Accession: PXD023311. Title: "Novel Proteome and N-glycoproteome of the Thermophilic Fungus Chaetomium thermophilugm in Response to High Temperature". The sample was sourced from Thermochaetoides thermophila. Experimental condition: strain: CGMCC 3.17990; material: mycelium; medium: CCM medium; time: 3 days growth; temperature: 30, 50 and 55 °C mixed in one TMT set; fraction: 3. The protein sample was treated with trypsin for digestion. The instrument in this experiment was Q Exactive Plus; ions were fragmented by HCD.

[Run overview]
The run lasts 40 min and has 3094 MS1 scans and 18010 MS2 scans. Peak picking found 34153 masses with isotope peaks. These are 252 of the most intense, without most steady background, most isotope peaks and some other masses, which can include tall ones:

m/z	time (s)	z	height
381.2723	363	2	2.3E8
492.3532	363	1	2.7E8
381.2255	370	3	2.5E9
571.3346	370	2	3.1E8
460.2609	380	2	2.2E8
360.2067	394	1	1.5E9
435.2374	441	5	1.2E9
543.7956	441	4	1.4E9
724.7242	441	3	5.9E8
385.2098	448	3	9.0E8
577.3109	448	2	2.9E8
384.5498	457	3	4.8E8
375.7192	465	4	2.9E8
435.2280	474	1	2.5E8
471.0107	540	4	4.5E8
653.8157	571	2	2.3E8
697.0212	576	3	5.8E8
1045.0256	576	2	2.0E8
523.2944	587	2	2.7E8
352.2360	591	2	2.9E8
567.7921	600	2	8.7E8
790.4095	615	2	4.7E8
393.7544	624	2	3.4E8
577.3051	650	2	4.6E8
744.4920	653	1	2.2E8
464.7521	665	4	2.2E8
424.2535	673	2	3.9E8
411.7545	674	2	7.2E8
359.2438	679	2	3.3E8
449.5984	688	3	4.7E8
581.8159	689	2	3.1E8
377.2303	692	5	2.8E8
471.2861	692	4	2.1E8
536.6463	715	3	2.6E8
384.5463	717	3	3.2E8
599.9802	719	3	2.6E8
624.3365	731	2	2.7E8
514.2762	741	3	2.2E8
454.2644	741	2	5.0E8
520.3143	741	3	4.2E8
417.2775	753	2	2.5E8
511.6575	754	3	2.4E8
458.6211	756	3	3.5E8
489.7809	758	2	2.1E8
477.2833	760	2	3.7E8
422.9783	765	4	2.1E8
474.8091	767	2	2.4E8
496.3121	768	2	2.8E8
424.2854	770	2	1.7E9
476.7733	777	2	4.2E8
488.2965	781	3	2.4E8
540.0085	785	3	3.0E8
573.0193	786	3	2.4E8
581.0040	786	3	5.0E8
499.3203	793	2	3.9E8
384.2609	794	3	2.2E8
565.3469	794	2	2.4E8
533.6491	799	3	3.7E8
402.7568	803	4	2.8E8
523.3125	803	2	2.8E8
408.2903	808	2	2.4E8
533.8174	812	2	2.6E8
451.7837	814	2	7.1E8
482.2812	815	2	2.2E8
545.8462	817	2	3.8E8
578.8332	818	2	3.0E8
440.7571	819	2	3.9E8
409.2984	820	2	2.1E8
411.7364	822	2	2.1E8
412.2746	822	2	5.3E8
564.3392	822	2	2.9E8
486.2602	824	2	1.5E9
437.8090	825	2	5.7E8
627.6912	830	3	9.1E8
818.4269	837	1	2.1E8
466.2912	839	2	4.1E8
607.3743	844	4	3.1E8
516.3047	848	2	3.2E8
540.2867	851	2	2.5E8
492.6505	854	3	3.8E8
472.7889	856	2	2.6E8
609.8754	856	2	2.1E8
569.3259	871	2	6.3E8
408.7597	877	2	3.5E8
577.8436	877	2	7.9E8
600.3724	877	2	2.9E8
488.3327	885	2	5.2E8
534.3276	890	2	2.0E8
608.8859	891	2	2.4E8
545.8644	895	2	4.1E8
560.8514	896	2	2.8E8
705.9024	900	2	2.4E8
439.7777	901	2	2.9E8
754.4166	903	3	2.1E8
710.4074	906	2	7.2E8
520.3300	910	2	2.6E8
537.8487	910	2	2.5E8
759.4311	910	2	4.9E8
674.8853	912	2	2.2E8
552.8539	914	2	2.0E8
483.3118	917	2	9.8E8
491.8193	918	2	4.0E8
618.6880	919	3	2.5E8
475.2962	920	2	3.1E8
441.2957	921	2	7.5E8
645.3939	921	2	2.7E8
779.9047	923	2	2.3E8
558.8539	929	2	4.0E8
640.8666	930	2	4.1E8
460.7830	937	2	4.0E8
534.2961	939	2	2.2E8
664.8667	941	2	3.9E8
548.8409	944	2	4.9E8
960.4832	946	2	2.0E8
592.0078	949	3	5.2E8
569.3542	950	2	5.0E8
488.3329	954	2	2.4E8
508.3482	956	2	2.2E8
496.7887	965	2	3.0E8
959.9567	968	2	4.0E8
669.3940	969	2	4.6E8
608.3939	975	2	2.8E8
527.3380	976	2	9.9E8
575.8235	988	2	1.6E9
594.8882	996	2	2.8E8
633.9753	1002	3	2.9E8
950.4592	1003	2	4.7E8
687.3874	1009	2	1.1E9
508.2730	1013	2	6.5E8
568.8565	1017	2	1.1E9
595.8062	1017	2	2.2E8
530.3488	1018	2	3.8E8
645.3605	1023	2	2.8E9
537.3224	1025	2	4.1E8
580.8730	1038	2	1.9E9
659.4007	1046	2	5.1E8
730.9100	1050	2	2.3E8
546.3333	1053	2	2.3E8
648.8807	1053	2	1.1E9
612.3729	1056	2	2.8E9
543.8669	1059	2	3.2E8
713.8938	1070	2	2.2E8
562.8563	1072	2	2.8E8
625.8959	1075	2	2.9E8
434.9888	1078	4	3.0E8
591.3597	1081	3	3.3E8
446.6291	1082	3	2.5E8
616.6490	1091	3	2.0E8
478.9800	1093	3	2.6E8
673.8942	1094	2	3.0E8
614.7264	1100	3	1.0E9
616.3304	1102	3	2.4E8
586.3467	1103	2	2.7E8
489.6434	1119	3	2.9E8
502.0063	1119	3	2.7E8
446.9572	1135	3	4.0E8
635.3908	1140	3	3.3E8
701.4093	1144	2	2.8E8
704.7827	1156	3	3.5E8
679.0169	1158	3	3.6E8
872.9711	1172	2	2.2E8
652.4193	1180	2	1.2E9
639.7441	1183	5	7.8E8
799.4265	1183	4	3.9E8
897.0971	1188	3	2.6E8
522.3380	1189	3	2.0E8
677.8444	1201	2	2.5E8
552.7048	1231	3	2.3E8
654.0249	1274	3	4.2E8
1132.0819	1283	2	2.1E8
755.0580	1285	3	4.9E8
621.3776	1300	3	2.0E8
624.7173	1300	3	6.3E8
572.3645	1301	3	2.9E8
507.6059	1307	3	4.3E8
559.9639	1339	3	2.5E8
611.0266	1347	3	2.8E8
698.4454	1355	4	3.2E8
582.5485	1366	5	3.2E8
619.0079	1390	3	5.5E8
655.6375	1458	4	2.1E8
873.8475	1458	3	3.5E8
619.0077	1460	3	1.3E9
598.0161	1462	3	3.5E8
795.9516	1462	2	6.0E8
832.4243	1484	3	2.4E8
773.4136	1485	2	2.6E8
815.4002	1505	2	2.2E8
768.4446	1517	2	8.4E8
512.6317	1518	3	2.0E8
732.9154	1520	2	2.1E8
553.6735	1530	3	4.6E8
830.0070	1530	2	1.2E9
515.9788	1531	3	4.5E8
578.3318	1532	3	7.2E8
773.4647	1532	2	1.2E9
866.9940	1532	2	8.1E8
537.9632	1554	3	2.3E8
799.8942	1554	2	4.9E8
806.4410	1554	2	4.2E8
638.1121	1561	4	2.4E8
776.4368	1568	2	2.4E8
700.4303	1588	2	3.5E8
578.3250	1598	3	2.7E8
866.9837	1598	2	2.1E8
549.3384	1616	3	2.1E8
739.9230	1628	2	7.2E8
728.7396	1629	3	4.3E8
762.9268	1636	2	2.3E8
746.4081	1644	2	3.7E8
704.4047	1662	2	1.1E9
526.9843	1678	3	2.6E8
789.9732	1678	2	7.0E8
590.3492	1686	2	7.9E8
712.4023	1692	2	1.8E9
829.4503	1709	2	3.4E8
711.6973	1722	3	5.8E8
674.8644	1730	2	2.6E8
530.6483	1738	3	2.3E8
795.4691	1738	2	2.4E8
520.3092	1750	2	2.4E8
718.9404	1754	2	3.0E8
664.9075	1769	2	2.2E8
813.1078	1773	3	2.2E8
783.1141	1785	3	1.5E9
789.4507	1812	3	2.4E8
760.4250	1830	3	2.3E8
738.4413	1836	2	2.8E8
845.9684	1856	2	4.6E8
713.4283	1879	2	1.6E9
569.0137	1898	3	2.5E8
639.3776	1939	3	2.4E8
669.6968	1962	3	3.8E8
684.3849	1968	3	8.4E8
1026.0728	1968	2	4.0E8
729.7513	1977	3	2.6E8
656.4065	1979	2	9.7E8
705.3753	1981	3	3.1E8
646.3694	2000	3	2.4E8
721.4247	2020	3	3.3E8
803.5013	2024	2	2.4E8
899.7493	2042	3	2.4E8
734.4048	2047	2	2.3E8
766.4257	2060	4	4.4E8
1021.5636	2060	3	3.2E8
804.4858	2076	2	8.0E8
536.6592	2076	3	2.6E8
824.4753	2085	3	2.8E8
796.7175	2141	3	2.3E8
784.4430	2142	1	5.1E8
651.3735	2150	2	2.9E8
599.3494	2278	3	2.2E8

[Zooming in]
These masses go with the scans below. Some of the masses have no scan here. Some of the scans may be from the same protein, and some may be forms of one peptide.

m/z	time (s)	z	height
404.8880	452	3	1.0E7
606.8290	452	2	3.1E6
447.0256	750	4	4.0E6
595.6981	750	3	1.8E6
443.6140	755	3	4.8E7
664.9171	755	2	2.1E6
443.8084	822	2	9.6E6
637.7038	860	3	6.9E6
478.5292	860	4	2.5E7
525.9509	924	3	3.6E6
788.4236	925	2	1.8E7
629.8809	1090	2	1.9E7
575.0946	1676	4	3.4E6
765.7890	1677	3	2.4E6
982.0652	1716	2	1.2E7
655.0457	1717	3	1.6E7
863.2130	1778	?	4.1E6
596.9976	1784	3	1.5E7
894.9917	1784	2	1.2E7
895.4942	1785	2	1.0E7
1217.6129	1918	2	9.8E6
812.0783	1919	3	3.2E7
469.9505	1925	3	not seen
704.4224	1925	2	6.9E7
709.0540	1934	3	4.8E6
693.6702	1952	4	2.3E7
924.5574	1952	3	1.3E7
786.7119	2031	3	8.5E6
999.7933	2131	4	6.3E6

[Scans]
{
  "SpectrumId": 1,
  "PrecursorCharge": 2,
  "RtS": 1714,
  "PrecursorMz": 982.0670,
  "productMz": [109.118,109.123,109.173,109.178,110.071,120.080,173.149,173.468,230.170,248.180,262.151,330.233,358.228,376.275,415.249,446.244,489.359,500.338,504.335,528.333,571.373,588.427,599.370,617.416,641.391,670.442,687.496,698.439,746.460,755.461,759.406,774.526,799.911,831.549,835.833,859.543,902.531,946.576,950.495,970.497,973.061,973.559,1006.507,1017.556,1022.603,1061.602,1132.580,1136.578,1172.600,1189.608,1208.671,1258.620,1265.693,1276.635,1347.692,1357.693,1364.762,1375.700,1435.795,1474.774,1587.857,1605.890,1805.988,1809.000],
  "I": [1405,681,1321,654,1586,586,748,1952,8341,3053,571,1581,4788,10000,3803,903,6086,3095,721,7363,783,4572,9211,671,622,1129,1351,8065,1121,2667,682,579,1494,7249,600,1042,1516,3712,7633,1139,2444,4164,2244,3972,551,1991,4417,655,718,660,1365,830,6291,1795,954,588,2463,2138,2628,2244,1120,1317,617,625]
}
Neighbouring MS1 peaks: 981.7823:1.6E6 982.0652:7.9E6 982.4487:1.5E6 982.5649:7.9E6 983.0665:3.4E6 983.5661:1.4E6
Possible sequences: {"(+229.16)-QGIAVGFDDGSVVIK(+229.16)": "confident, 99%"}
Protein: Coatomer subunit beta' (CTHT_0037490, G0S7Y9, Chaetomium thermophilum)
Peak assignments:
120.080: imm. F
230.170: whole tag
330.233: a1
358.228: b1
376.275: y1
415.249: b2
489.359: y2
500.338: a3
528.333: b3
571.373: a4
588.427: y3
599.370: b4
670.442: a5
687.496: y4
698.439: b5
755.461: b6
774.526: y5
831.549: y6
902.531: b7
946.576: y7
973.061: p-H2O 2+
973.559: p-NH3 2+
1017.556: b8
1061.602: y8
1132.580: b9
1189.608: b10
1208.671: y9
1258.620: b11-H2O
1265.693: y10
1276.635: b11
1357.693: b12-H2O
1364.762: y11
1375.700: b12
1435.795: y12
1474.774: b13
1587.857: b14
1605.890: y14

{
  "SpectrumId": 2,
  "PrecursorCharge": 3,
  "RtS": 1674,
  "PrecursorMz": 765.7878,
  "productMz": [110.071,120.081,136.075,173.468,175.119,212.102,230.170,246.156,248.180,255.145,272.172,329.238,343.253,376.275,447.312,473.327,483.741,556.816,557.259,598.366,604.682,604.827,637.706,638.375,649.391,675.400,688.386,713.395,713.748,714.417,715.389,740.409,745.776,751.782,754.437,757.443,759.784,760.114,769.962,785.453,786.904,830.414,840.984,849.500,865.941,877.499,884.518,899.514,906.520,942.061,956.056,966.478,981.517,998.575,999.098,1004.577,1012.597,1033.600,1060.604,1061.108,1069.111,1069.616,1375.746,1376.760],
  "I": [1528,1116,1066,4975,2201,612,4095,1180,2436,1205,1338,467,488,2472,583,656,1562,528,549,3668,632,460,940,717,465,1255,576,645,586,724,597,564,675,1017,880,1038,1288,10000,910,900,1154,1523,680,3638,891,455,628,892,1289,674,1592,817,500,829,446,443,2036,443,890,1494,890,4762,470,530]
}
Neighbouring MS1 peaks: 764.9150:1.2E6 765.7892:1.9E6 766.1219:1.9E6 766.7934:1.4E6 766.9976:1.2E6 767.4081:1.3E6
Possible sequences: {"(+229.16)-LREELQNLK(+229.16)DNVIPR": "confident, 99%"}
Protein: Peroxisomal membrane protein PEX14 (CTHT_0043690, G0S8W7, Chaetomium thermophilum)
Peak assignments:
175.119: y1
230.170: whole tag
255.145: y2-NH3
272.172: y2
343.253: b1
556.816: b7 2+
598.366: y5
649.391: y9 2+
713.395: y6
740.409: b4-NH3
757.443: b4
759.784: p-H2O 3+
760.114: p-NH3 3+
769.962: y11 2+
840.984: b10-NH3 2+
849.500: b10 2+
906.520: b11 2+
956.056: b12 2+
998.575: b6
1012.597: b13 2+

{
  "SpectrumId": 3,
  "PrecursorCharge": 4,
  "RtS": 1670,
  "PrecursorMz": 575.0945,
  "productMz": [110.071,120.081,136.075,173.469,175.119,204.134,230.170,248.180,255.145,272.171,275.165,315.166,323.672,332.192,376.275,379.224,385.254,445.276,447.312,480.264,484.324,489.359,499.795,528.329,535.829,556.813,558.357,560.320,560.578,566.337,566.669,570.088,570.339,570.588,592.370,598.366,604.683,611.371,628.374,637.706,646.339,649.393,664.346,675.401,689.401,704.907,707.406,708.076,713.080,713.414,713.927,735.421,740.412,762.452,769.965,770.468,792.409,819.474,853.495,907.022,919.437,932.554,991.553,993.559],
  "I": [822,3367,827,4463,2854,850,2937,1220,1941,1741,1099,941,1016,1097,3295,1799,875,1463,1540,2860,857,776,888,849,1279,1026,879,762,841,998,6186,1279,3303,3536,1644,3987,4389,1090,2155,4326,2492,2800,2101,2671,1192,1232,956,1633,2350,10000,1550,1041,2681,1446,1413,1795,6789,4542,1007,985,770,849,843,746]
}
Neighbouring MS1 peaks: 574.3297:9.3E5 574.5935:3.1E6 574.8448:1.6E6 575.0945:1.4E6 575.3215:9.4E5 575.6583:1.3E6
Possible sequences: {"(+229.16)-LREELQNLK(+229.16)DNVIPR selected as M+2": "confident, 99%"}
Protein: Peroxisomal membrane protein PEX14 (CTHT_0043690, G0S8W7, Chaetomium thermophilum)
Peak assignments:
175.119: y1
230.170: whole tag
255.145: y2-NH3
272.171: y2
379.224: b4 2+
385.254: y3
484.324: y4
499.795: b6 2+
528.329: b9 3+
535.829: y7 2+
556.813: b7 2+
566.669: b10 3+
570.088: p-H2O 4+
570.339: p-NH3 4+
570.588: p-NH3 4+ isotope
592.370: y8 2+
598.366: y5
604.683: b11 3+
611.371: b3-NH3
637.706: b12 3+
649.393: y9 2+
675.401: b13 3+
704.907: y10-NH3 2+
740.412: b4-NH3
769.965: y11 2+
770.468: y11 2+ isotope
853.495: b5-NH3

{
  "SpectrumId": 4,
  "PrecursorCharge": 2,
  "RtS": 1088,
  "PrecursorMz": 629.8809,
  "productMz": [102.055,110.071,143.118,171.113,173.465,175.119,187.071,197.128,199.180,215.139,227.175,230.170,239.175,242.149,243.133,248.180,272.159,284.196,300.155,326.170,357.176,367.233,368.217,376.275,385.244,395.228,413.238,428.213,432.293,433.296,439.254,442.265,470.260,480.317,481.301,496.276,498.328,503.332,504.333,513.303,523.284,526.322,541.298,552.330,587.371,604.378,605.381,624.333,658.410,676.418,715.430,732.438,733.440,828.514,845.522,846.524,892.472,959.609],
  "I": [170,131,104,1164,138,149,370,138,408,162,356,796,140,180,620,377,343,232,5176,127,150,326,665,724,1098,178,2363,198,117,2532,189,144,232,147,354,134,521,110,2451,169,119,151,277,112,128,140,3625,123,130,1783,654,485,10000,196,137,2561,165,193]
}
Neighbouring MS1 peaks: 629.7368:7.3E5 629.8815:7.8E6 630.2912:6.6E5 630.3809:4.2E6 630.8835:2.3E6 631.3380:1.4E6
Possible sequences: {"LGELIGATAGK(+229.16)": "confident, 99%"}
Protein: argininosuccinate lyase (CTHT_0047460, G0S9W9, Chaetomium thermophilum)
Peak assignments:
102.055: imm. E
143.118: a2
171.113: b2
187.071: internal GE
199.180: internal LI-CO
215.139: internal EL-CO
227.175: internal LI
230.170: whole tag
242.149: internal IGA
243.133: internal EL
272.159: a3
284.196: internal LIG
300.155: b3
376.275: y1
385.244: a4
395.228: b4-H2O
413.238: b4
433.296: y2
498.328: a5
504.333: y3
526.322: b5
587.371: y4-H2O
605.381: y4
658.410: y5-H2O
676.418: y5
715.430: y6-H2O
733.440: y6
828.514: y7-H2O
846.524: y7
959.609: y8

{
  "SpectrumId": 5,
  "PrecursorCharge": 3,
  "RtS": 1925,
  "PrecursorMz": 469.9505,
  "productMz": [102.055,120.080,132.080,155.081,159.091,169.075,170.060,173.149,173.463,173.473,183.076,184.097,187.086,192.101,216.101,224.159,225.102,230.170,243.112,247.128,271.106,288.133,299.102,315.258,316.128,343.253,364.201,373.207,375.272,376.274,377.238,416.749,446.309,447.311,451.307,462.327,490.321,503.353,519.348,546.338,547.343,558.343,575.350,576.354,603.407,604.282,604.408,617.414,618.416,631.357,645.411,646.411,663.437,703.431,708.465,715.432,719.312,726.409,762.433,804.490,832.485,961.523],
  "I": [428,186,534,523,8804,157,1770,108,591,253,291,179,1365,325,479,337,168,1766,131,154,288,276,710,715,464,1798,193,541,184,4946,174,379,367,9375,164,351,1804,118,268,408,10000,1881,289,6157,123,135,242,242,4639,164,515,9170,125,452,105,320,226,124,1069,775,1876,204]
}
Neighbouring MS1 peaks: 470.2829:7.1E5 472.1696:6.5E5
Possible sequences: {"(+229.16)-LFGVWEAK(+229.16)": "confident, 99%"}
Protein: Translocon Sec61/SecY plug domain-containing protein (CTHT_0069570, G0SHC8, Chaetomium thermophilum)
Peak assignments:
102.055: imm. E
120.080: imm. F
159.091: imm. W
224.159: y2 2+
230.170: whole tag
288.133: internal WE-CO
315.258: a1
316.128: internal WE
343.253: b1
373.207: y4-NH3 2+
376.274: y1
447.311: y2
462.327: a2
490.321: b2
519.348: a3
547.343: b3
558.343: y3-H2O
576.354: y3
618.416: a4
646.411: b4
762.433: y4
804.490: a5
832.485: b5
961.523: b6

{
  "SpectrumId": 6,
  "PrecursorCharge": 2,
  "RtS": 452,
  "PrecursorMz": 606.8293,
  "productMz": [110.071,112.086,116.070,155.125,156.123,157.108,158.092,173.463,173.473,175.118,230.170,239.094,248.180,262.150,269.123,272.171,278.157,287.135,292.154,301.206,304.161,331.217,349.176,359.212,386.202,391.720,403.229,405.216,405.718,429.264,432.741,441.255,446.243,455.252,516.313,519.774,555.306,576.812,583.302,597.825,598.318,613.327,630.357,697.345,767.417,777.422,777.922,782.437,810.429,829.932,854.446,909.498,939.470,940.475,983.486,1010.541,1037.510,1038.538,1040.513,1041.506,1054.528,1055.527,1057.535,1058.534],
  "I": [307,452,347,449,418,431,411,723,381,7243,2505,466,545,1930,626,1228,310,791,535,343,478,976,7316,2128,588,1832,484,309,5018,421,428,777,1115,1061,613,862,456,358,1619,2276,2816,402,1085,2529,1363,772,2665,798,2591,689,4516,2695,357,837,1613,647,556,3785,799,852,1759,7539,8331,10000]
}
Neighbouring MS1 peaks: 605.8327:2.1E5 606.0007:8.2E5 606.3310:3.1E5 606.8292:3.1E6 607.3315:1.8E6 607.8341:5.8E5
Possible sequences: {"(+229.16)-ESHNLVER": "confident, 99%"}
Protein: Putative bhlh/zip transcription factor (CTHT_0009920, G0S0G3, Chaetomium thermophilum)
Peak assignments:
110.071: imm. H
112.086: imm. R-NH3
157.108: y1-H2O
158.092: y1-NH3
175.118: y1
230.170: whole tag
287.135: y2-NH3
304.161: y2
331.217: a1
349.176: b4 2+
359.212: b1
386.202: y3-NH3
403.229: y3
405.718: b5 2+
446.243: b2
455.252: b6 2+
516.313: y4
519.774: b7 2+
555.306: a3
583.302: b3
597.825: p-H2O 2+
598.318: p-NH3 2+
613.327: y5-NH3
630.357: y5
697.345: b4
767.417: y6
782.437: a5
810.429: b5
854.446: y7
909.498: b6
1010.541: a7
1038.538: b7

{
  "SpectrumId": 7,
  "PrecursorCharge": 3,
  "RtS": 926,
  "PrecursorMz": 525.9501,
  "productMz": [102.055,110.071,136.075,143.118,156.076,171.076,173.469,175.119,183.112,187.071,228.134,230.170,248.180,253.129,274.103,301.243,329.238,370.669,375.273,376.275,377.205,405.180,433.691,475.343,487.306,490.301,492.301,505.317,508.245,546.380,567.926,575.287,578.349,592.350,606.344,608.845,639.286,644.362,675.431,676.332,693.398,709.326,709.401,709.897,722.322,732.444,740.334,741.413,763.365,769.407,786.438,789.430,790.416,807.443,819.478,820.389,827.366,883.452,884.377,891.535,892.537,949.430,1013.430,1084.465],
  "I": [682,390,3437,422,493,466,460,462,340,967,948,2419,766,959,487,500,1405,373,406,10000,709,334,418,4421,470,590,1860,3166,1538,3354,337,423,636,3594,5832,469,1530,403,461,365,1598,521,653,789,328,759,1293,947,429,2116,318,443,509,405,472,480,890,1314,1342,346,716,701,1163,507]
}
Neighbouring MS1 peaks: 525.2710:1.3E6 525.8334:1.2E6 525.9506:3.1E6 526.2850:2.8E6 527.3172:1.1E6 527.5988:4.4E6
Possible sequences: {"(+229.16)-VYNYNTSEK(+229.16)": "confident, 99%"}
Protein: Coatomer subunit beta' (CTHT_0037490, G0S7Y9, Chaetomium thermophilum)
Peak assignments:
102.055: imm. E
136.075: imm. Y
230.170: whole tag
301.243: a1
329.238: b1
376.275: y1
487.306: y2-H2O
492.301: b2
505.317: y2
578.349: a3
592.350: y3
606.344: b3
693.398: y4
741.413: a4
769.407: b4
789.430: y5-H2O
790.416: y5-NH3
807.443: y5
883.452: b5

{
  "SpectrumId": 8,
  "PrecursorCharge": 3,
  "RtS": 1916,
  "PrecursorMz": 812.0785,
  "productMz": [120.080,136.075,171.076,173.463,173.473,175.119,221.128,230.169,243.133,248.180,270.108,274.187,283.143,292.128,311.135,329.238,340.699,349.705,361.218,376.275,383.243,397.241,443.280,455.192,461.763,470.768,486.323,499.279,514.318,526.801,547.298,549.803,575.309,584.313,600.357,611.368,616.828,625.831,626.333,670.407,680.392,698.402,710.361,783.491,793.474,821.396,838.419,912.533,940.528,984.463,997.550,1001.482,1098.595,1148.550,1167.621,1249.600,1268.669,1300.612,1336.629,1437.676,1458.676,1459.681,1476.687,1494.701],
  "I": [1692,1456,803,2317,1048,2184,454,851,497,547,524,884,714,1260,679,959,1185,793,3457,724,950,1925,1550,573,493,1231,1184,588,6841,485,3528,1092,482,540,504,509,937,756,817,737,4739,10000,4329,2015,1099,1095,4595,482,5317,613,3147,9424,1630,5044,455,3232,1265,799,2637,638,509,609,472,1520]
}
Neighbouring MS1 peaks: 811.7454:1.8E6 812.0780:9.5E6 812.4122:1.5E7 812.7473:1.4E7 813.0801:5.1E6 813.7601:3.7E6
Possible sequences: {"(+229.16)-VNAPSIEGTSTFYQYWSVR": "confident, 99%"}
Protein: Endo-1,4-beta-xylanase (CTHT_0042130, G0SAF9, Chaetomium thermophilum)
Peak assignments:
120.080: imm. F
136.075: imm. Y
175.119: y1
230.169: whole tag
243.133: internal IE
274.187: y2
292.128: internal YQ
329.238: b1
361.218: y3
443.280: b2
455.192: internal YQY
486.323: a3
514.318: b3
547.298: y4
611.368: b4
670.407: a5
680.392: b5-H2O
698.402: b5
710.361: y5
793.474: b6-H2O
821.396: y6-NH3
838.419: y6
912.533: a7
940.528: b7
984.463: y7-NH3
997.550: b8
1001.482: y7
1098.595: b9
1148.550: y8
1167.621: b10-H2O
1249.600: y9
1268.669: b11-H2O
1336.629: y10
1437.676: y11
1476.687: y12-H2O
1494.701: y12

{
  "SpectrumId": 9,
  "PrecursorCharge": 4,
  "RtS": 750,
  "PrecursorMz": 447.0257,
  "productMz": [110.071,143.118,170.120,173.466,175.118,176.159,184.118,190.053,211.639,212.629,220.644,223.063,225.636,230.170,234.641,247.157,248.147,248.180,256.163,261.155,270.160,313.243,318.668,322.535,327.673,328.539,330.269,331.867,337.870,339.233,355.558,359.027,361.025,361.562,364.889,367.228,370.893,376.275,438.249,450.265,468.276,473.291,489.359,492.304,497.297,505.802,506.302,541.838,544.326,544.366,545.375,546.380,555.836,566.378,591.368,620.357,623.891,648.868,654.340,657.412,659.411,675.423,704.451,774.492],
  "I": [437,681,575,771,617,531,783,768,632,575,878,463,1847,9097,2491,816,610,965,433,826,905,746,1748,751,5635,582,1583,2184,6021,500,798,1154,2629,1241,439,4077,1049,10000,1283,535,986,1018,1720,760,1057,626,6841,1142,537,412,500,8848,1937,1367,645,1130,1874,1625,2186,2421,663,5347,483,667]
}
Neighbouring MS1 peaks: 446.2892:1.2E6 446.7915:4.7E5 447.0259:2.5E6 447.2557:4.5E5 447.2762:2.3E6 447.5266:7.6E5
Possible sequences: {"(+229.16)-HTADK(+229.16)VEGLK(+229.16)": "confident, 99%"}
Protein: Putative FAD binding protein (CTHT_0028840, G0S7U4, Chaetomium thermophilum)
Peak assignments:
110.071: imm. H
184.118: b1 2+
225.636: b2-H2O 2+
230.170: whole tag
234.641: b2 2+
261.155: b3-H2O 2+
270.160: b3 2+
318.668: b4-H2O 2+
327.673: b4 2+
337.870: b5 3+
339.233: a1
367.228: b1
370.893: b6 3+
376.275: y1
450.265: b2-H2O
468.276: b2
473.291: internal DK(+229.16)
489.359: y2
497.297: b5-H2O 2+
506.302: b5 2+
544.326: internal ADK(+229.16)
546.380: y3
555.836: b6 2+
566.378: y6 2+
620.357: b7 2+
623.891: y7 2+
648.868: b8 2+
654.340: b4
657.412: y4-H2O
659.411: y8 2+
675.423: y4
774.492: y5

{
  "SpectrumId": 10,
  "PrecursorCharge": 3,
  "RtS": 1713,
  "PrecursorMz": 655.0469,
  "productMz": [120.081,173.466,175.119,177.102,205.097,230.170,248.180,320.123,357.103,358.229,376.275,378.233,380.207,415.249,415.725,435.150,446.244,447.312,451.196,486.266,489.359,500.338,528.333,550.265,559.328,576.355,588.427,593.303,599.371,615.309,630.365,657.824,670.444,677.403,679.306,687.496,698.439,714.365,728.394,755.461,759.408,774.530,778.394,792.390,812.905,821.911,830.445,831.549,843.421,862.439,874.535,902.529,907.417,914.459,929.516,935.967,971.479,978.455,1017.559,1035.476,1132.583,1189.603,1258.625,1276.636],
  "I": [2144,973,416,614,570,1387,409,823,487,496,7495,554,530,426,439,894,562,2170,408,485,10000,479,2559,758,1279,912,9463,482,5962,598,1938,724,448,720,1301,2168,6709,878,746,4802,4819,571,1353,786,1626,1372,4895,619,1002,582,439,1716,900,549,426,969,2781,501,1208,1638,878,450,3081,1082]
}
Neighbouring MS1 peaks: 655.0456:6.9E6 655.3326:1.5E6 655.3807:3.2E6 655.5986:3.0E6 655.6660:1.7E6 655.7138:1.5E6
Same neutral mass as scan 1, at another charge and at about the same time. Shared peaks include that scan's b10, b11, y1, y2, y3, y4, y5 and y6.
Possible sequences: {"(+229.16)-QGIAVGFDDGSVVIK(+229.16)": "confident, 99%"}
Protein: Coatomer subunit beta' (CTHT_0037490, G0S7Y9, Chaetomium thermophilum)
Peak assignments:
120.081: imm. F
177.102: internal GF-CO
205.097: internal GF
230.170: whole tag
320.123: internal GFD
358.229: b1
376.275: y1
415.249: b2
435.150: internal GFDD
489.359: y2
500.338: a3
528.333: b3
588.427: y3
599.371: b4
670.444: a5
687.496: y4
698.439: b5
755.461: b6
774.530: y5
831.549: y6
874.535: a7
902.529: b7
1017.559: b8
1132.583: b9
1189.603: b10
1258.625: b11-H2O
1276.636: b11

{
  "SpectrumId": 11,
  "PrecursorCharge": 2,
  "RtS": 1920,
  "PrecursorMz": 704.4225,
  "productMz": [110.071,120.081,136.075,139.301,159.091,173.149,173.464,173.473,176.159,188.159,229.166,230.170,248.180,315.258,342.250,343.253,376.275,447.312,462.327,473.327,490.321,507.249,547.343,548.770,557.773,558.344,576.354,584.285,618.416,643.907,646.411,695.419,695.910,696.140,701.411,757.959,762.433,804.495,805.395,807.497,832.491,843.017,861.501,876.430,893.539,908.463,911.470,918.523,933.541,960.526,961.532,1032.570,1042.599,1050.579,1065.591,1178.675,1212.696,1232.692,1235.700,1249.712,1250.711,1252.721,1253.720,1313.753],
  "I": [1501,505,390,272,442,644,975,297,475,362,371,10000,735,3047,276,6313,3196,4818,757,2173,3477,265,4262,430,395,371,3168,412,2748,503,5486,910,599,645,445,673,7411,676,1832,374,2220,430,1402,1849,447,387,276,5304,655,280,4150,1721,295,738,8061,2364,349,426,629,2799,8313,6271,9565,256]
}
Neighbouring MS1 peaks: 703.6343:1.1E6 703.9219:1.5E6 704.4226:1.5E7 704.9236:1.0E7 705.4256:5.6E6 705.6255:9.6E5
The same neutral mass as scan 5, in a different charge state and at about the same time. The peaks in common include that scan's b3, b4, b5, b6, y1, y2, y3 and y4.
Possible sequences: {"(+229.16)-LFGVWEAK(+229.16)": "confident, 99%"}
Protein: Translocon Sec61/SecY plug domain-containing protein (CTHT_0069570, G0SHC8, Chaetomium thermophilum)
Peak assignments:
120.081: imm. F
159.091: imm. W
230.170: whole tag
315.258: a1
343.253: b1
376.275: y1
447.312: y2
462.327: a2
490.321: b2
547.343: b3
558.344: y3-H2O
576.354: y3
618.416: a4
646.411: b4
695.419: p-H2O 2+
695.910: p-NH3 2+
762.433: y4
804.495: a5
832.491: b5
861.501: y5
918.523: y6
933.541: a6
961.532: b6
1032.570: b7
1065.591: y7

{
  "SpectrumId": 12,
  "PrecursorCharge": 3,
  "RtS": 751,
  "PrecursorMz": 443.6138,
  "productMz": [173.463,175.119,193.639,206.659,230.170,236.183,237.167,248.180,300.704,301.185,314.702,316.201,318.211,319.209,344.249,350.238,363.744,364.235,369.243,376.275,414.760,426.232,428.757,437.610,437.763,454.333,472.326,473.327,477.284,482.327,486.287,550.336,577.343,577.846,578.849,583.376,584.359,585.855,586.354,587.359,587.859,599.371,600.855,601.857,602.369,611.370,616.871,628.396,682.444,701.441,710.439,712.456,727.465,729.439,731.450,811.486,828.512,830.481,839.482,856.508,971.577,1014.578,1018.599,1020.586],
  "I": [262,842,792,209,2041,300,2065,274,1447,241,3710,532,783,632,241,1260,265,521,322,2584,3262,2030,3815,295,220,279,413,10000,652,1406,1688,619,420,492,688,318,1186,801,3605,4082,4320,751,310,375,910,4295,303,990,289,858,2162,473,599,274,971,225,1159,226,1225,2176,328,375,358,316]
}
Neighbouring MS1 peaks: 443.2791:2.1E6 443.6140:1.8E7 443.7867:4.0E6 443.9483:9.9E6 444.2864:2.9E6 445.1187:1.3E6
Possible sequences: {"(+229.16)-RIEVEPK(+229.16)": "confident, 99%"}
Protein: Coatomer subunit beta' (CTHT_0037490, G0S7Y9, Chaetomium thermophilum)
Peak assignments:
193.639: b1 2+
230.170: whole tag
237.167: y2 2+
314.702: b3 2+
364.235: b4 2+
376.275: y1
428.757: b5 2+
437.610: p-H2O 3+
473.327: y2
477.284: b6 2+
482.327: b2-NH3
584.359: y3-H2O
602.369: y3
611.370: b3-NH3
628.396: b3
701.441: y4
710.439: b4-NH3
727.465: b4
828.512: a5
830.481: y5
839.482: b5-NH3
856.508: b5

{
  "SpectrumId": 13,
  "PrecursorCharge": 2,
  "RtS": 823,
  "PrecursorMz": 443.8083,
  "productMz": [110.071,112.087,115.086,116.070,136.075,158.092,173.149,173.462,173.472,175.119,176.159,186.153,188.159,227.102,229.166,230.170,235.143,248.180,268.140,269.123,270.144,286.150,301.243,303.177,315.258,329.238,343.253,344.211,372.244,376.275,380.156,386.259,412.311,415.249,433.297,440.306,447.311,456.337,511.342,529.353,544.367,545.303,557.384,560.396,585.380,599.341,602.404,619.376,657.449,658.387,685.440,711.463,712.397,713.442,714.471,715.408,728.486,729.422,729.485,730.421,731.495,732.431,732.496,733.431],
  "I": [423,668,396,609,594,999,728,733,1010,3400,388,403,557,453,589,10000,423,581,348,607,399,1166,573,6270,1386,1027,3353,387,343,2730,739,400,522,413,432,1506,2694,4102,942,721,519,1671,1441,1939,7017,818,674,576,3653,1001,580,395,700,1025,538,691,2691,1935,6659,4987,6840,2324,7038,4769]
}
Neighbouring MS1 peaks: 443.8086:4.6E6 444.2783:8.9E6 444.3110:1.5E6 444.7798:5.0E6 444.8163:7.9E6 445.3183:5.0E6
Possible sequences: no reliable match

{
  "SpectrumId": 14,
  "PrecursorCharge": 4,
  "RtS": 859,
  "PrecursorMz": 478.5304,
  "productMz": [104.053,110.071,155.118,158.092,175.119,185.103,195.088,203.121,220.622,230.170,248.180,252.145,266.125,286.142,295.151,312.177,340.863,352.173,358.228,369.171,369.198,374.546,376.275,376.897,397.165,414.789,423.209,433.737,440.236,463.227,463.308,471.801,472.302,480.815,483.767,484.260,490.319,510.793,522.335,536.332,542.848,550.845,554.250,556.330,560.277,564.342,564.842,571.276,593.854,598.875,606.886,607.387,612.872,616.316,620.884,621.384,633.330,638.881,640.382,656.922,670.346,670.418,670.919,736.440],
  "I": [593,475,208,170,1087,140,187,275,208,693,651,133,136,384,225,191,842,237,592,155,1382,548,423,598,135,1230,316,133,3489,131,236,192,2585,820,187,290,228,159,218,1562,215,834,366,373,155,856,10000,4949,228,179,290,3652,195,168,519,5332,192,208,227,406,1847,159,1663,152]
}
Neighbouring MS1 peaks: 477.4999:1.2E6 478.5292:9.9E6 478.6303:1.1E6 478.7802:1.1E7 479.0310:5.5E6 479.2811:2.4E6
Possible sequences: {"(+229.16)-QLK(+229.16)DQGLVMAGHR": "confident, 99%"}
Protein: Translocon Sec61/SecY plug domain-containing protein (CTHT_0069570, G0SHC8, Chaetomium thermophilum)
Peak assignments:
104.053: imm. M
110.071: imm. H
158.092: y1-NH3
175.119: y1
185.103: y3 2+
195.088: internal GH
220.622: y4 2+
230.170: whole tag
266.125: internal AGH
286.142: y5 2+
295.151: y2-NH3
312.177: y2
352.173: y3-NH3
358.228: b1
369.198: y3
397.165: internal MAGH
414.789: b3 2+
423.209: y4-NH3
440.236: y4
472.302: b4 2+
536.332: b5 2+
554.250: y5-NH3
556.330: b6-NH3 2+
564.842: b6 2+
571.276: y5
612.872: b7-NH3 2+
621.384: b7 2+
670.346: y6
670.919: b8 2+
736.440: b9 2+

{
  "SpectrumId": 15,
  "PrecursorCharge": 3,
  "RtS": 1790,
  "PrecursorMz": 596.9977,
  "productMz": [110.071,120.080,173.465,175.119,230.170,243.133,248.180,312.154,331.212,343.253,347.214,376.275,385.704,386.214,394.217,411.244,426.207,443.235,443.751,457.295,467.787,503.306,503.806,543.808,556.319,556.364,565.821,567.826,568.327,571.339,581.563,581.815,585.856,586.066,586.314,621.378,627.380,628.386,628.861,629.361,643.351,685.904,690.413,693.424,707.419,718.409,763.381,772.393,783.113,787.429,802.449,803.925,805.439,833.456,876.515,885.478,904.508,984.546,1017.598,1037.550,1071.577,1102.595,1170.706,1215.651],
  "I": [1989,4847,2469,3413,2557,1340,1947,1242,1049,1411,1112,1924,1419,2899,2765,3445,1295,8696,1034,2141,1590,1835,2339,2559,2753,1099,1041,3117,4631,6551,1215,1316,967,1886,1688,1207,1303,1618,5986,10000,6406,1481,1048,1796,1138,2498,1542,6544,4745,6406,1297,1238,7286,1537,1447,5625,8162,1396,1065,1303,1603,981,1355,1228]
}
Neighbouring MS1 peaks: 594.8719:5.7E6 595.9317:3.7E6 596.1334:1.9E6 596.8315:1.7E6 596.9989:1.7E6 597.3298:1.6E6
Possible sequences: {"(+229.16)-LNNFSVLESIGPNR": "confident, 99%"}
Protein: Putative suppressor of profilin protein (CTHT_0036620, G0S7K3, Chaetomium thermophilum)
Peak assignments:
120.080: imm. F
175.119: y1
230.170: whole tag
243.133: internal LE
343.253: b1
386.214: y3
426.207: y4-NH3
443.235: y4
457.295: b2
556.319: y5
571.339: b3
643.351: y6
690.413: a4
718.409: b4
772.393: y7
787.429: b5-H2O
805.439: b5
876.515: a6
885.478: y8
904.508: b6
984.546: y9
1017.598: b7
1071.577: y10
1215.651: b9-H2O

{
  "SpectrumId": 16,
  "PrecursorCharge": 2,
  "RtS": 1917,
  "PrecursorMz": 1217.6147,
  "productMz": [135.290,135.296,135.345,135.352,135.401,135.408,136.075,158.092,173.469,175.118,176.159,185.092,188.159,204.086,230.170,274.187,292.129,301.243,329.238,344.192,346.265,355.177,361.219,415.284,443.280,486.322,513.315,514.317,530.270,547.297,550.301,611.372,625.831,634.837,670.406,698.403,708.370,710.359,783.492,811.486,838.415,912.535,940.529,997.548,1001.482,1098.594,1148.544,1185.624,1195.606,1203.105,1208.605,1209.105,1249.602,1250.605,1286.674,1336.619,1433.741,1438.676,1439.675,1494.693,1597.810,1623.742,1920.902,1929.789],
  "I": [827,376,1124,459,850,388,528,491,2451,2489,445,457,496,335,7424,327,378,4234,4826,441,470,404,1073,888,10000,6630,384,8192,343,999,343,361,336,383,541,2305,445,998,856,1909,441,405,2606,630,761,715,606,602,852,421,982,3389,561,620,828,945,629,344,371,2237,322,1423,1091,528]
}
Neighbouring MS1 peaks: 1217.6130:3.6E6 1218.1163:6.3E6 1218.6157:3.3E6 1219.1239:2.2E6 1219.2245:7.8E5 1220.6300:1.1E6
Same neutral mass as scan 8, in a different charge state and at about the same time. The peaks in common include that scan's y4, y5, y6, y7, y8, y9, y10 and y12.
Possible sequences: {"(+229.16)-VNAPSIEGTSTFYQYWSVR": "confident, 99%"}
Protein: Endo-1,4-beta-xylanase (CTHT_0042130, G0SAF9, Chaetomium thermophilum)
Peak assignments:
136.075: imm. Y
158.092: y1-NH3
175.118: y1
185.092: internal PS
230.170: whole tag
274.187: y2
292.129: internal YQ
301.243: a1
329.238: b1
344.192: y3-NH3
361.219: y3
415.284: a2
443.280: b2
486.322: a3
514.317: b3
530.270: y4-NH3
547.297: y4
611.372: b4
670.406: a5
698.403: b5
710.359: y5
783.492: a6
811.486: b6
838.415: y6
912.535: a7
940.529: b7
997.548: b8
1001.482: y7
1098.594: b9
1148.544: y8
1185.624: b10
1208.605: p-H2O 2+
1209.105: p-NH3 2+
1249.602: y9
1250.605: y9 isotope
1286.674: b11
1336.619: y10
1433.741: b12
1494.693: y12
1623.742: y13
1920.902: y16

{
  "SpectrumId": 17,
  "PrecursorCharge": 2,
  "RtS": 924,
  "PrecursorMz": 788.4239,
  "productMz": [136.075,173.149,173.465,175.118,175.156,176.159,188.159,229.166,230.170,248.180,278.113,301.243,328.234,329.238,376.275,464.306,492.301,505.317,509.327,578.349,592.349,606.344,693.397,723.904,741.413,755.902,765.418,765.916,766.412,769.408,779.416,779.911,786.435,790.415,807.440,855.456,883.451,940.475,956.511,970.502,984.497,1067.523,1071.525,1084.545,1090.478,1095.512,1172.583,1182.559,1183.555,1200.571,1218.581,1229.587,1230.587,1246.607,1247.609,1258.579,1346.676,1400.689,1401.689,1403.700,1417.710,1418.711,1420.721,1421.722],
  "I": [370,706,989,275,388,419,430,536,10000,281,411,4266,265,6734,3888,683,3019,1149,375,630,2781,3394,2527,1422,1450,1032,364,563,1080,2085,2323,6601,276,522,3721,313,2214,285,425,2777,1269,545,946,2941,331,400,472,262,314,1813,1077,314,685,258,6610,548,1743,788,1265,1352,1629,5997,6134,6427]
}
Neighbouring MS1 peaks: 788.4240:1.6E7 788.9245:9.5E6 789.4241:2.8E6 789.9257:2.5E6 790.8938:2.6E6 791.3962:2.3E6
Same neutral mass as scan 7, in a different charge state and at about the same time. The peaks in common include scan 7's b3, b4, b5, y1, y2, y3, y4 and y5.
Possible sequences: {"(+229.16)-VYNYNTSEK(+229.16)": "confident, 99%"}
Protein: Coatomer subunit beta' (CTHT_0037490, G0S7Y9, Chaetomium thermophilum)
Peak assignments:
136.075: imm. Y
230.170: whole tag
278.113: internal YN
301.243: a1
329.238: b1
376.275: y1
464.306: a2
492.301: b2
505.317: y2
578.349: a3
592.349: y3
606.344: b3
693.397: y4
741.413: a4
769.408: b4
779.416: p-H2O 2+
779.911: p-NH3 2+
790.415: y5-NH3
807.440: y5
855.456: a5
883.451: b5
970.502: y6
984.497: b6
1067.523: y7-NH3
1071.525: b7
1084.545: y7
1172.583: a8
1182.559: b8-H2O
1183.555: b8-NH3
1200.571: b8
1229.587: y8-H2O
1230.587: y8-NH3
1247.609: y8

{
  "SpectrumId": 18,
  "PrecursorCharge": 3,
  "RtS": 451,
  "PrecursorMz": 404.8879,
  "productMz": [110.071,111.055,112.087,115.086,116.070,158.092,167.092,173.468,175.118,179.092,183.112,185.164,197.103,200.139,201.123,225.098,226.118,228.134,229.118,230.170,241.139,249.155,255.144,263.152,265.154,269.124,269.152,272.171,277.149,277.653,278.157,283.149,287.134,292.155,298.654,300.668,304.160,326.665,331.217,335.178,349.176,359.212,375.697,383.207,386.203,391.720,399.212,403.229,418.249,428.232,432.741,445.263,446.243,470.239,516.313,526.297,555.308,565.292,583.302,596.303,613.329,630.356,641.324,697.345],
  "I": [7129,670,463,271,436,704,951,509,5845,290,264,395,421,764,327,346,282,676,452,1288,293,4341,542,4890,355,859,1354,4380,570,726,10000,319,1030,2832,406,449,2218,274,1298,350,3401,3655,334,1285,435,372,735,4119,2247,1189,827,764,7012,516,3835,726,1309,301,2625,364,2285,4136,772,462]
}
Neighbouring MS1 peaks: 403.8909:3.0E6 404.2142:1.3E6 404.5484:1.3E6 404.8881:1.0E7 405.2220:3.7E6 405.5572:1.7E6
The same neutral mass as scan 6, at another charge and at about the same time. Recurring here: that scan's b3, b4, b4 2+, y1, y2, y3, y4 and y5.
Possible sequences: {"(+229.16)-ESHNLVER": "confident, 99%"}
Protein: Putative bhlh/zip transcription factor (CTHT_0009920, G0S0G3, Chaetomium thermophilum)
Peak assignments:
110.071: imm. H
112.087: imm. R-NH3
158.092: y1-NH3
175.118: y1
197.103: internal SH-CO
200.139: internal NL-CO
201.123: internal VE-CO
225.098: internal SH
228.134: internal NL
229.118: internal VE
230.170: whole tag
283.149: b3-H2O 2+
287.134: y2-NH3
292.155: b3 2+
304.160: y2
331.217: a1
349.176: b4 2+
359.212: b1
375.697: y6-NH3 2+
386.203: y3-NH3
399.212: p-NH3 3+
403.229: y3
418.249: a2
428.232: b2-H2O
446.243: b2
516.313: y4
555.308: a3
565.292: b3-H2O
583.302: b3
613.329: y5-NH3
630.356: y5
697.345: b4

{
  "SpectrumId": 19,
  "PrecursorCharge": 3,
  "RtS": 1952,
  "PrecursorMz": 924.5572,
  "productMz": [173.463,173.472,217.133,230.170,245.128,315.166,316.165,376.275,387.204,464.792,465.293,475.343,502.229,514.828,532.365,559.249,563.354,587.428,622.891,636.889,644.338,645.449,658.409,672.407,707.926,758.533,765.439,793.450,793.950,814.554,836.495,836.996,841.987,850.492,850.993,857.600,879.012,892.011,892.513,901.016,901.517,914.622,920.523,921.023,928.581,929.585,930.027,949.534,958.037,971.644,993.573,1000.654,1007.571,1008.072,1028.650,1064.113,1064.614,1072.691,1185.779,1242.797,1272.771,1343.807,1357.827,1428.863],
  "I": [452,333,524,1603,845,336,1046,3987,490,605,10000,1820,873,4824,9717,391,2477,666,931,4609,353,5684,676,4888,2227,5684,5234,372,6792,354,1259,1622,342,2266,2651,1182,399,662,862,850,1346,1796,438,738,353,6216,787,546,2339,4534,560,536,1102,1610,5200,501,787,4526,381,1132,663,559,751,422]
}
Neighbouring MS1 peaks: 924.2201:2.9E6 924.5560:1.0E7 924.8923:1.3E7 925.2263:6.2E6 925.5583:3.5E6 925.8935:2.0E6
Possible sequences: {"(+229.16)-K(+229.16)GGLDVPFAADGLTGGVLLGVK(+229.16)": "confident, 99%"}
Protein: Coatomer subunit beta' (CTHT_0037490, G0S7Y9, Chaetomium thermophilum)
Peak assignments:
217.133: internal PF-CO
230.170: whole tag
245.128: internal PF
315.166: internal TGGV
316.165: internal PFA
376.275: y1
387.204: internal PFAA
465.293: b5 2+
475.343: y2
502.229: internal PFAAD
514.828: b6 2+
532.365: y3
559.249: internal PFAADG
563.354: b7 2+
587.428: b1
636.889: b8 2+
645.449: y4
672.407: b9 2+
707.926: b10 2+
758.533: y5
765.439: b11 2+
793.950: b12 2+
814.554: b4
841.987: b13-NH3 2+
850.492: b13 2+
850.993: b13 2+ isotope
857.600: y6
892.011: b14-H2O 2+
892.513: b14-H2O 2+ isotope
901.016: b14 2+
901.517: b14 2+ isotope
914.622: y7
920.523: b15-H2O 2+
921.023: b15-H2O 2+ isotope
929.585: b5
958.037: b16 2+
971.644: y8
1000.654: a6
1007.571: b17 2+
1008.072: b17 2+ isotope
1028.650: b6
1064.113: b18 2+
1064.614: y20 2+
1072.691: y9
1185.779: y10
1242.797: y11
1272.771: b8
1343.807: b9
1357.827: y12
1428.863: y13

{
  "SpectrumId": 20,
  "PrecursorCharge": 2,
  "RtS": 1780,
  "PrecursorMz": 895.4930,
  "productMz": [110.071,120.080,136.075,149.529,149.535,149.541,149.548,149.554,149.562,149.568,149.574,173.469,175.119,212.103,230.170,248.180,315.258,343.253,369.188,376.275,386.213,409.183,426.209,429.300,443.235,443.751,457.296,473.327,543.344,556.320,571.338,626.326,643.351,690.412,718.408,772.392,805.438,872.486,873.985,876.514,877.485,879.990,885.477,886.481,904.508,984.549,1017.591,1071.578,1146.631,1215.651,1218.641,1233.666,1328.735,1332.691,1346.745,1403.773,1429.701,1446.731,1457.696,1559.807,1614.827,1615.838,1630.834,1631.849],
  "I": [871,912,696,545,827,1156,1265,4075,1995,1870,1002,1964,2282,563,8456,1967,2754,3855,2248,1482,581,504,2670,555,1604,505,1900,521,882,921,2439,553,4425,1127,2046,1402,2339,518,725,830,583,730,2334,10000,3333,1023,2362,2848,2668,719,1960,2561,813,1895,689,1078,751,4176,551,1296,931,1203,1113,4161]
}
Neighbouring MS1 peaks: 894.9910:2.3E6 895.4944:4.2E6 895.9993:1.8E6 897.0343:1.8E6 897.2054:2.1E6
Possible sequences: {"(+229.16)-LNNFSVLESIGPNR selected as M+1": "confident, 99%"}
Protein: Putative suppressor of profilin protein (CTHT_0036620, G0S7K3, Chaetomium thermophilum)
Peak assignments:
120.080: imm. F
175.119: y1
212.103: internal PN
230.170: whole tag
315.258: a1
343.253: b1
369.188: y3-NH3
386.213: y3
426.209: y4-NH3
429.300: a2
443.235: y4
457.296: b2
543.344: a3
556.320: y5
571.338: b3
626.326: y6-NH3
643.351: y6
690.412: a4
718.408: b4
772.392: y7
805.438: b5
876.514: a6
885.477: y8
886.481: p-NH3 2+
904.508: b6
984.549: y9
1017.591: b7
1071.578: y10
1146.631: b8
1215.651: b9-H2O
1218.641: y11
1233.666: b9
1328.735: b10-H2O
1332.691: y12
1346.745: b10
1403.773: b11
1429.701: y13-NH3
1446.731: y13

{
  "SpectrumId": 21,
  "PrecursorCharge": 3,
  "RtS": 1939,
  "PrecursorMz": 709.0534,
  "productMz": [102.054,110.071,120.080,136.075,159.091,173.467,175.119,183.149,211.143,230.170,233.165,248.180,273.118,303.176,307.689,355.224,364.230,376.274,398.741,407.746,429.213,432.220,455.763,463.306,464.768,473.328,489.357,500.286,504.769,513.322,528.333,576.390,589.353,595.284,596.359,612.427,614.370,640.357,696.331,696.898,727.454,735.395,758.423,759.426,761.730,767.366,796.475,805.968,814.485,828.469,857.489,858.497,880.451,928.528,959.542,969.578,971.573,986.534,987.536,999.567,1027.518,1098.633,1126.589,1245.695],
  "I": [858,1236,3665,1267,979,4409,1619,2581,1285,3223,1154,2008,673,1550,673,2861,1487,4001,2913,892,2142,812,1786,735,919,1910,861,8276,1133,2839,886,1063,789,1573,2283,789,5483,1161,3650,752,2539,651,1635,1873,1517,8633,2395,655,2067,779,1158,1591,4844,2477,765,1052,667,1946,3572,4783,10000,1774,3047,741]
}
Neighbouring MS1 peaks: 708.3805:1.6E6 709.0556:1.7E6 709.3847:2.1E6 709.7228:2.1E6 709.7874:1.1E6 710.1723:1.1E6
Possible sequences: {"(+229.16)-SPVTLSNAVFIATYEGAR": "confident, 99%"}
Protein: Putative suppressor of profilin protein (CTHT_0036620, G0S7K3, Chaetomium thermophilum)
Peak assignments:
102.054: imm. E
120.080: imm. F
136.075: imm. Y
175.119: y1
230.170: whole tag
273.118: internal SNA
303.176: y3
432.220: y4
513.322: b3
595.284: y5
596.359: b4-H2O
614.370: b4
696.331: y6
727.454: b5
767.366: y7
796.475: b6-H2O
814.485: b6
880.451: y8
928.528: b7
971.573: a8
999.567: b8
1027.518: y9
1098.633: b9
1126.589: y10
1245.695: b10

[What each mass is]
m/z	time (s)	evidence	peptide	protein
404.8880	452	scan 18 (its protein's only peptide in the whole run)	(+229.16)-ESHNLVER	Putative bhlh/zip transcription factor (G0S0G3) (rests on one peptide)
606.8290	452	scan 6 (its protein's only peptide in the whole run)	(+229.16)-ESHNLVER	Putative bhlh/zip transcription factor (G0S0G3) (rests on one peptide)
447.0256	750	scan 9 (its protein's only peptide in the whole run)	(+229.16)-HTADK(+229.16)VEGLK(+229.16)	Putative FAD binding protein (G0S7U4) (rests on one peptide)
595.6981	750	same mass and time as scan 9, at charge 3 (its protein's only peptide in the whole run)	(+229.16)-HTADK(+229.16)VEGLK(+229.16)	Putative FAD binding protein (G0S7U4) (rests on one peptide)
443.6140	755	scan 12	(+229.16)-RIEVEPK(+229.16)	Coatomer subunit beta' (G0S7Y9)
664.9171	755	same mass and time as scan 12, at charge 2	(+229.16)-RIEVEPK(+229.16)	Coatomer subunit beta' (G0S7Y9)
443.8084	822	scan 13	unknown	-
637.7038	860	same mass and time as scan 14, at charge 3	(+229.16)-QLK(+229.16)DQGLVMAGHR	Translocon Sec61/SecY plug domain-containing protein (G0SHC8)
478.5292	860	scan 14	(+229.16)-QLK(+229.16)DQGLVMAGHR	Translocon Sec61/SecY plug domain-containing protein (G0SHC8)
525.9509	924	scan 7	(+229.16)-VYNYNTSEK(+229.16)	Coatomer subunit beta' (G0S7Y9)
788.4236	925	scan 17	(+229.16)-VYNYNTSEK(+229.16)	Coatomer subunit beta' (G0S7Y9)
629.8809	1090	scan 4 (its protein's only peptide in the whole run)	LGELIGATAGK(+229.16)	argininosuccinate lyase (G0S9W9) (rests on one peptide)
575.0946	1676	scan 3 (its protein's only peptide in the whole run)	(+229.16)-LREELQNLK(+229.16)DNVIPR selected as M+2	Peroxisomal membrane protein PEX14 (G0S8W7) (rests on one peptide)
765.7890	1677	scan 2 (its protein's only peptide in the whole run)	(+229.16)-LREELQNLK(+229.16)DNVIPR	Peroxisomal membrane protein PEX14 (G0S8W7) (rests on one peptide)
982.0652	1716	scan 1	(+229.16)-QGIAVGFDDGSVVIK(+229.16)	Coatomer subunit beta' (G0S7Y9)
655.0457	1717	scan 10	(+229.16)-QGIAVGFDDGSVVIK(+229.16)	Coatomer subunit beta' (G0S7Y9)
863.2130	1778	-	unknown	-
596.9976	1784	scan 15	(+229.16)-LNNFSVLESIGPNR	Putative suppressor of profilin protein (G0S7K3)
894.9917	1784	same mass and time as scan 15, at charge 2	(+229.16)-LNNFSVLESIGPNR	Putative suppressor of profilin protein (G0S7K3)
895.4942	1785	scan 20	(+229.16)-LNNFSVLESIGPNR selected as M+1	Putative suppressor of profilin protein (G0S7K3)
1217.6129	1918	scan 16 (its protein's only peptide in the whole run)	(+229.16)-VNAPSIEGTSTFYQYWSVR	Endo-1,4-beta-xylanase (G0SAF9) (rests on one peptide)
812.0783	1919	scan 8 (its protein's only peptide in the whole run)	(+229.16)-VNAPSIEGTSTFYQYWSVR	Endo-1,4-beta-xylanase (G0SAF9) (rests on one peptide)
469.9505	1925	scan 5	(+229.16)-LFGVWEAK(+229.16)	Translocon Sec61/SecY plug domain-containing protein (G0SHC8)
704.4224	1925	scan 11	(+229.16)-LFGVWEAK(+229.16)	Translocon Sec61/SecY plug domain-containing protein (G0SHC8)
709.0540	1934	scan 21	(+229.16)-SPVTLSNAVFIATYEGAR	Putative suppressor of profilin protein (G0S7K3)
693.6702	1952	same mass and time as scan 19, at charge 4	(+229.16)-K(+229.16)GGLDVPFAADGLTGGVLLGVK(+229.16)	Coatomer subunit beta' (G0S7Y9)
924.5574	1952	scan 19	(+229.16)-K(+229.16)GGLDVPFAADGLTGGVLLGVK(+229.16)	Coatomer subunit beta' (G0S7Y9)
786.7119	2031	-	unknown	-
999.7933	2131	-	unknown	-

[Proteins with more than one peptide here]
- Scans 1, 7, 10, 12, 17 and 19: 4 peptides of Coatomer subunit beta' (CTHT_0037490, G0S7Y9, Chaetomium thermophilum). These scans cover residues 81-89, 283-297, 421-442 and 460-466 of its 833 residues.
- Scans 5, 11 and 14: 2 peptides of Translocon Sec61/SecY plug domain-containing protein (CTHT_0069570, G0SHC8, Chaetomium thermophilum). These scans cover residues 322-329 and 393-405 of its 476 residues.
- Scans 15, 20 and 21: 2 peptides of Putative suppressor of profilin protein (CTHT_0036620, G0S7K3, Chaetomium thermophilum). These scans cover residues 633-646 and 721-738 of its 867 residues.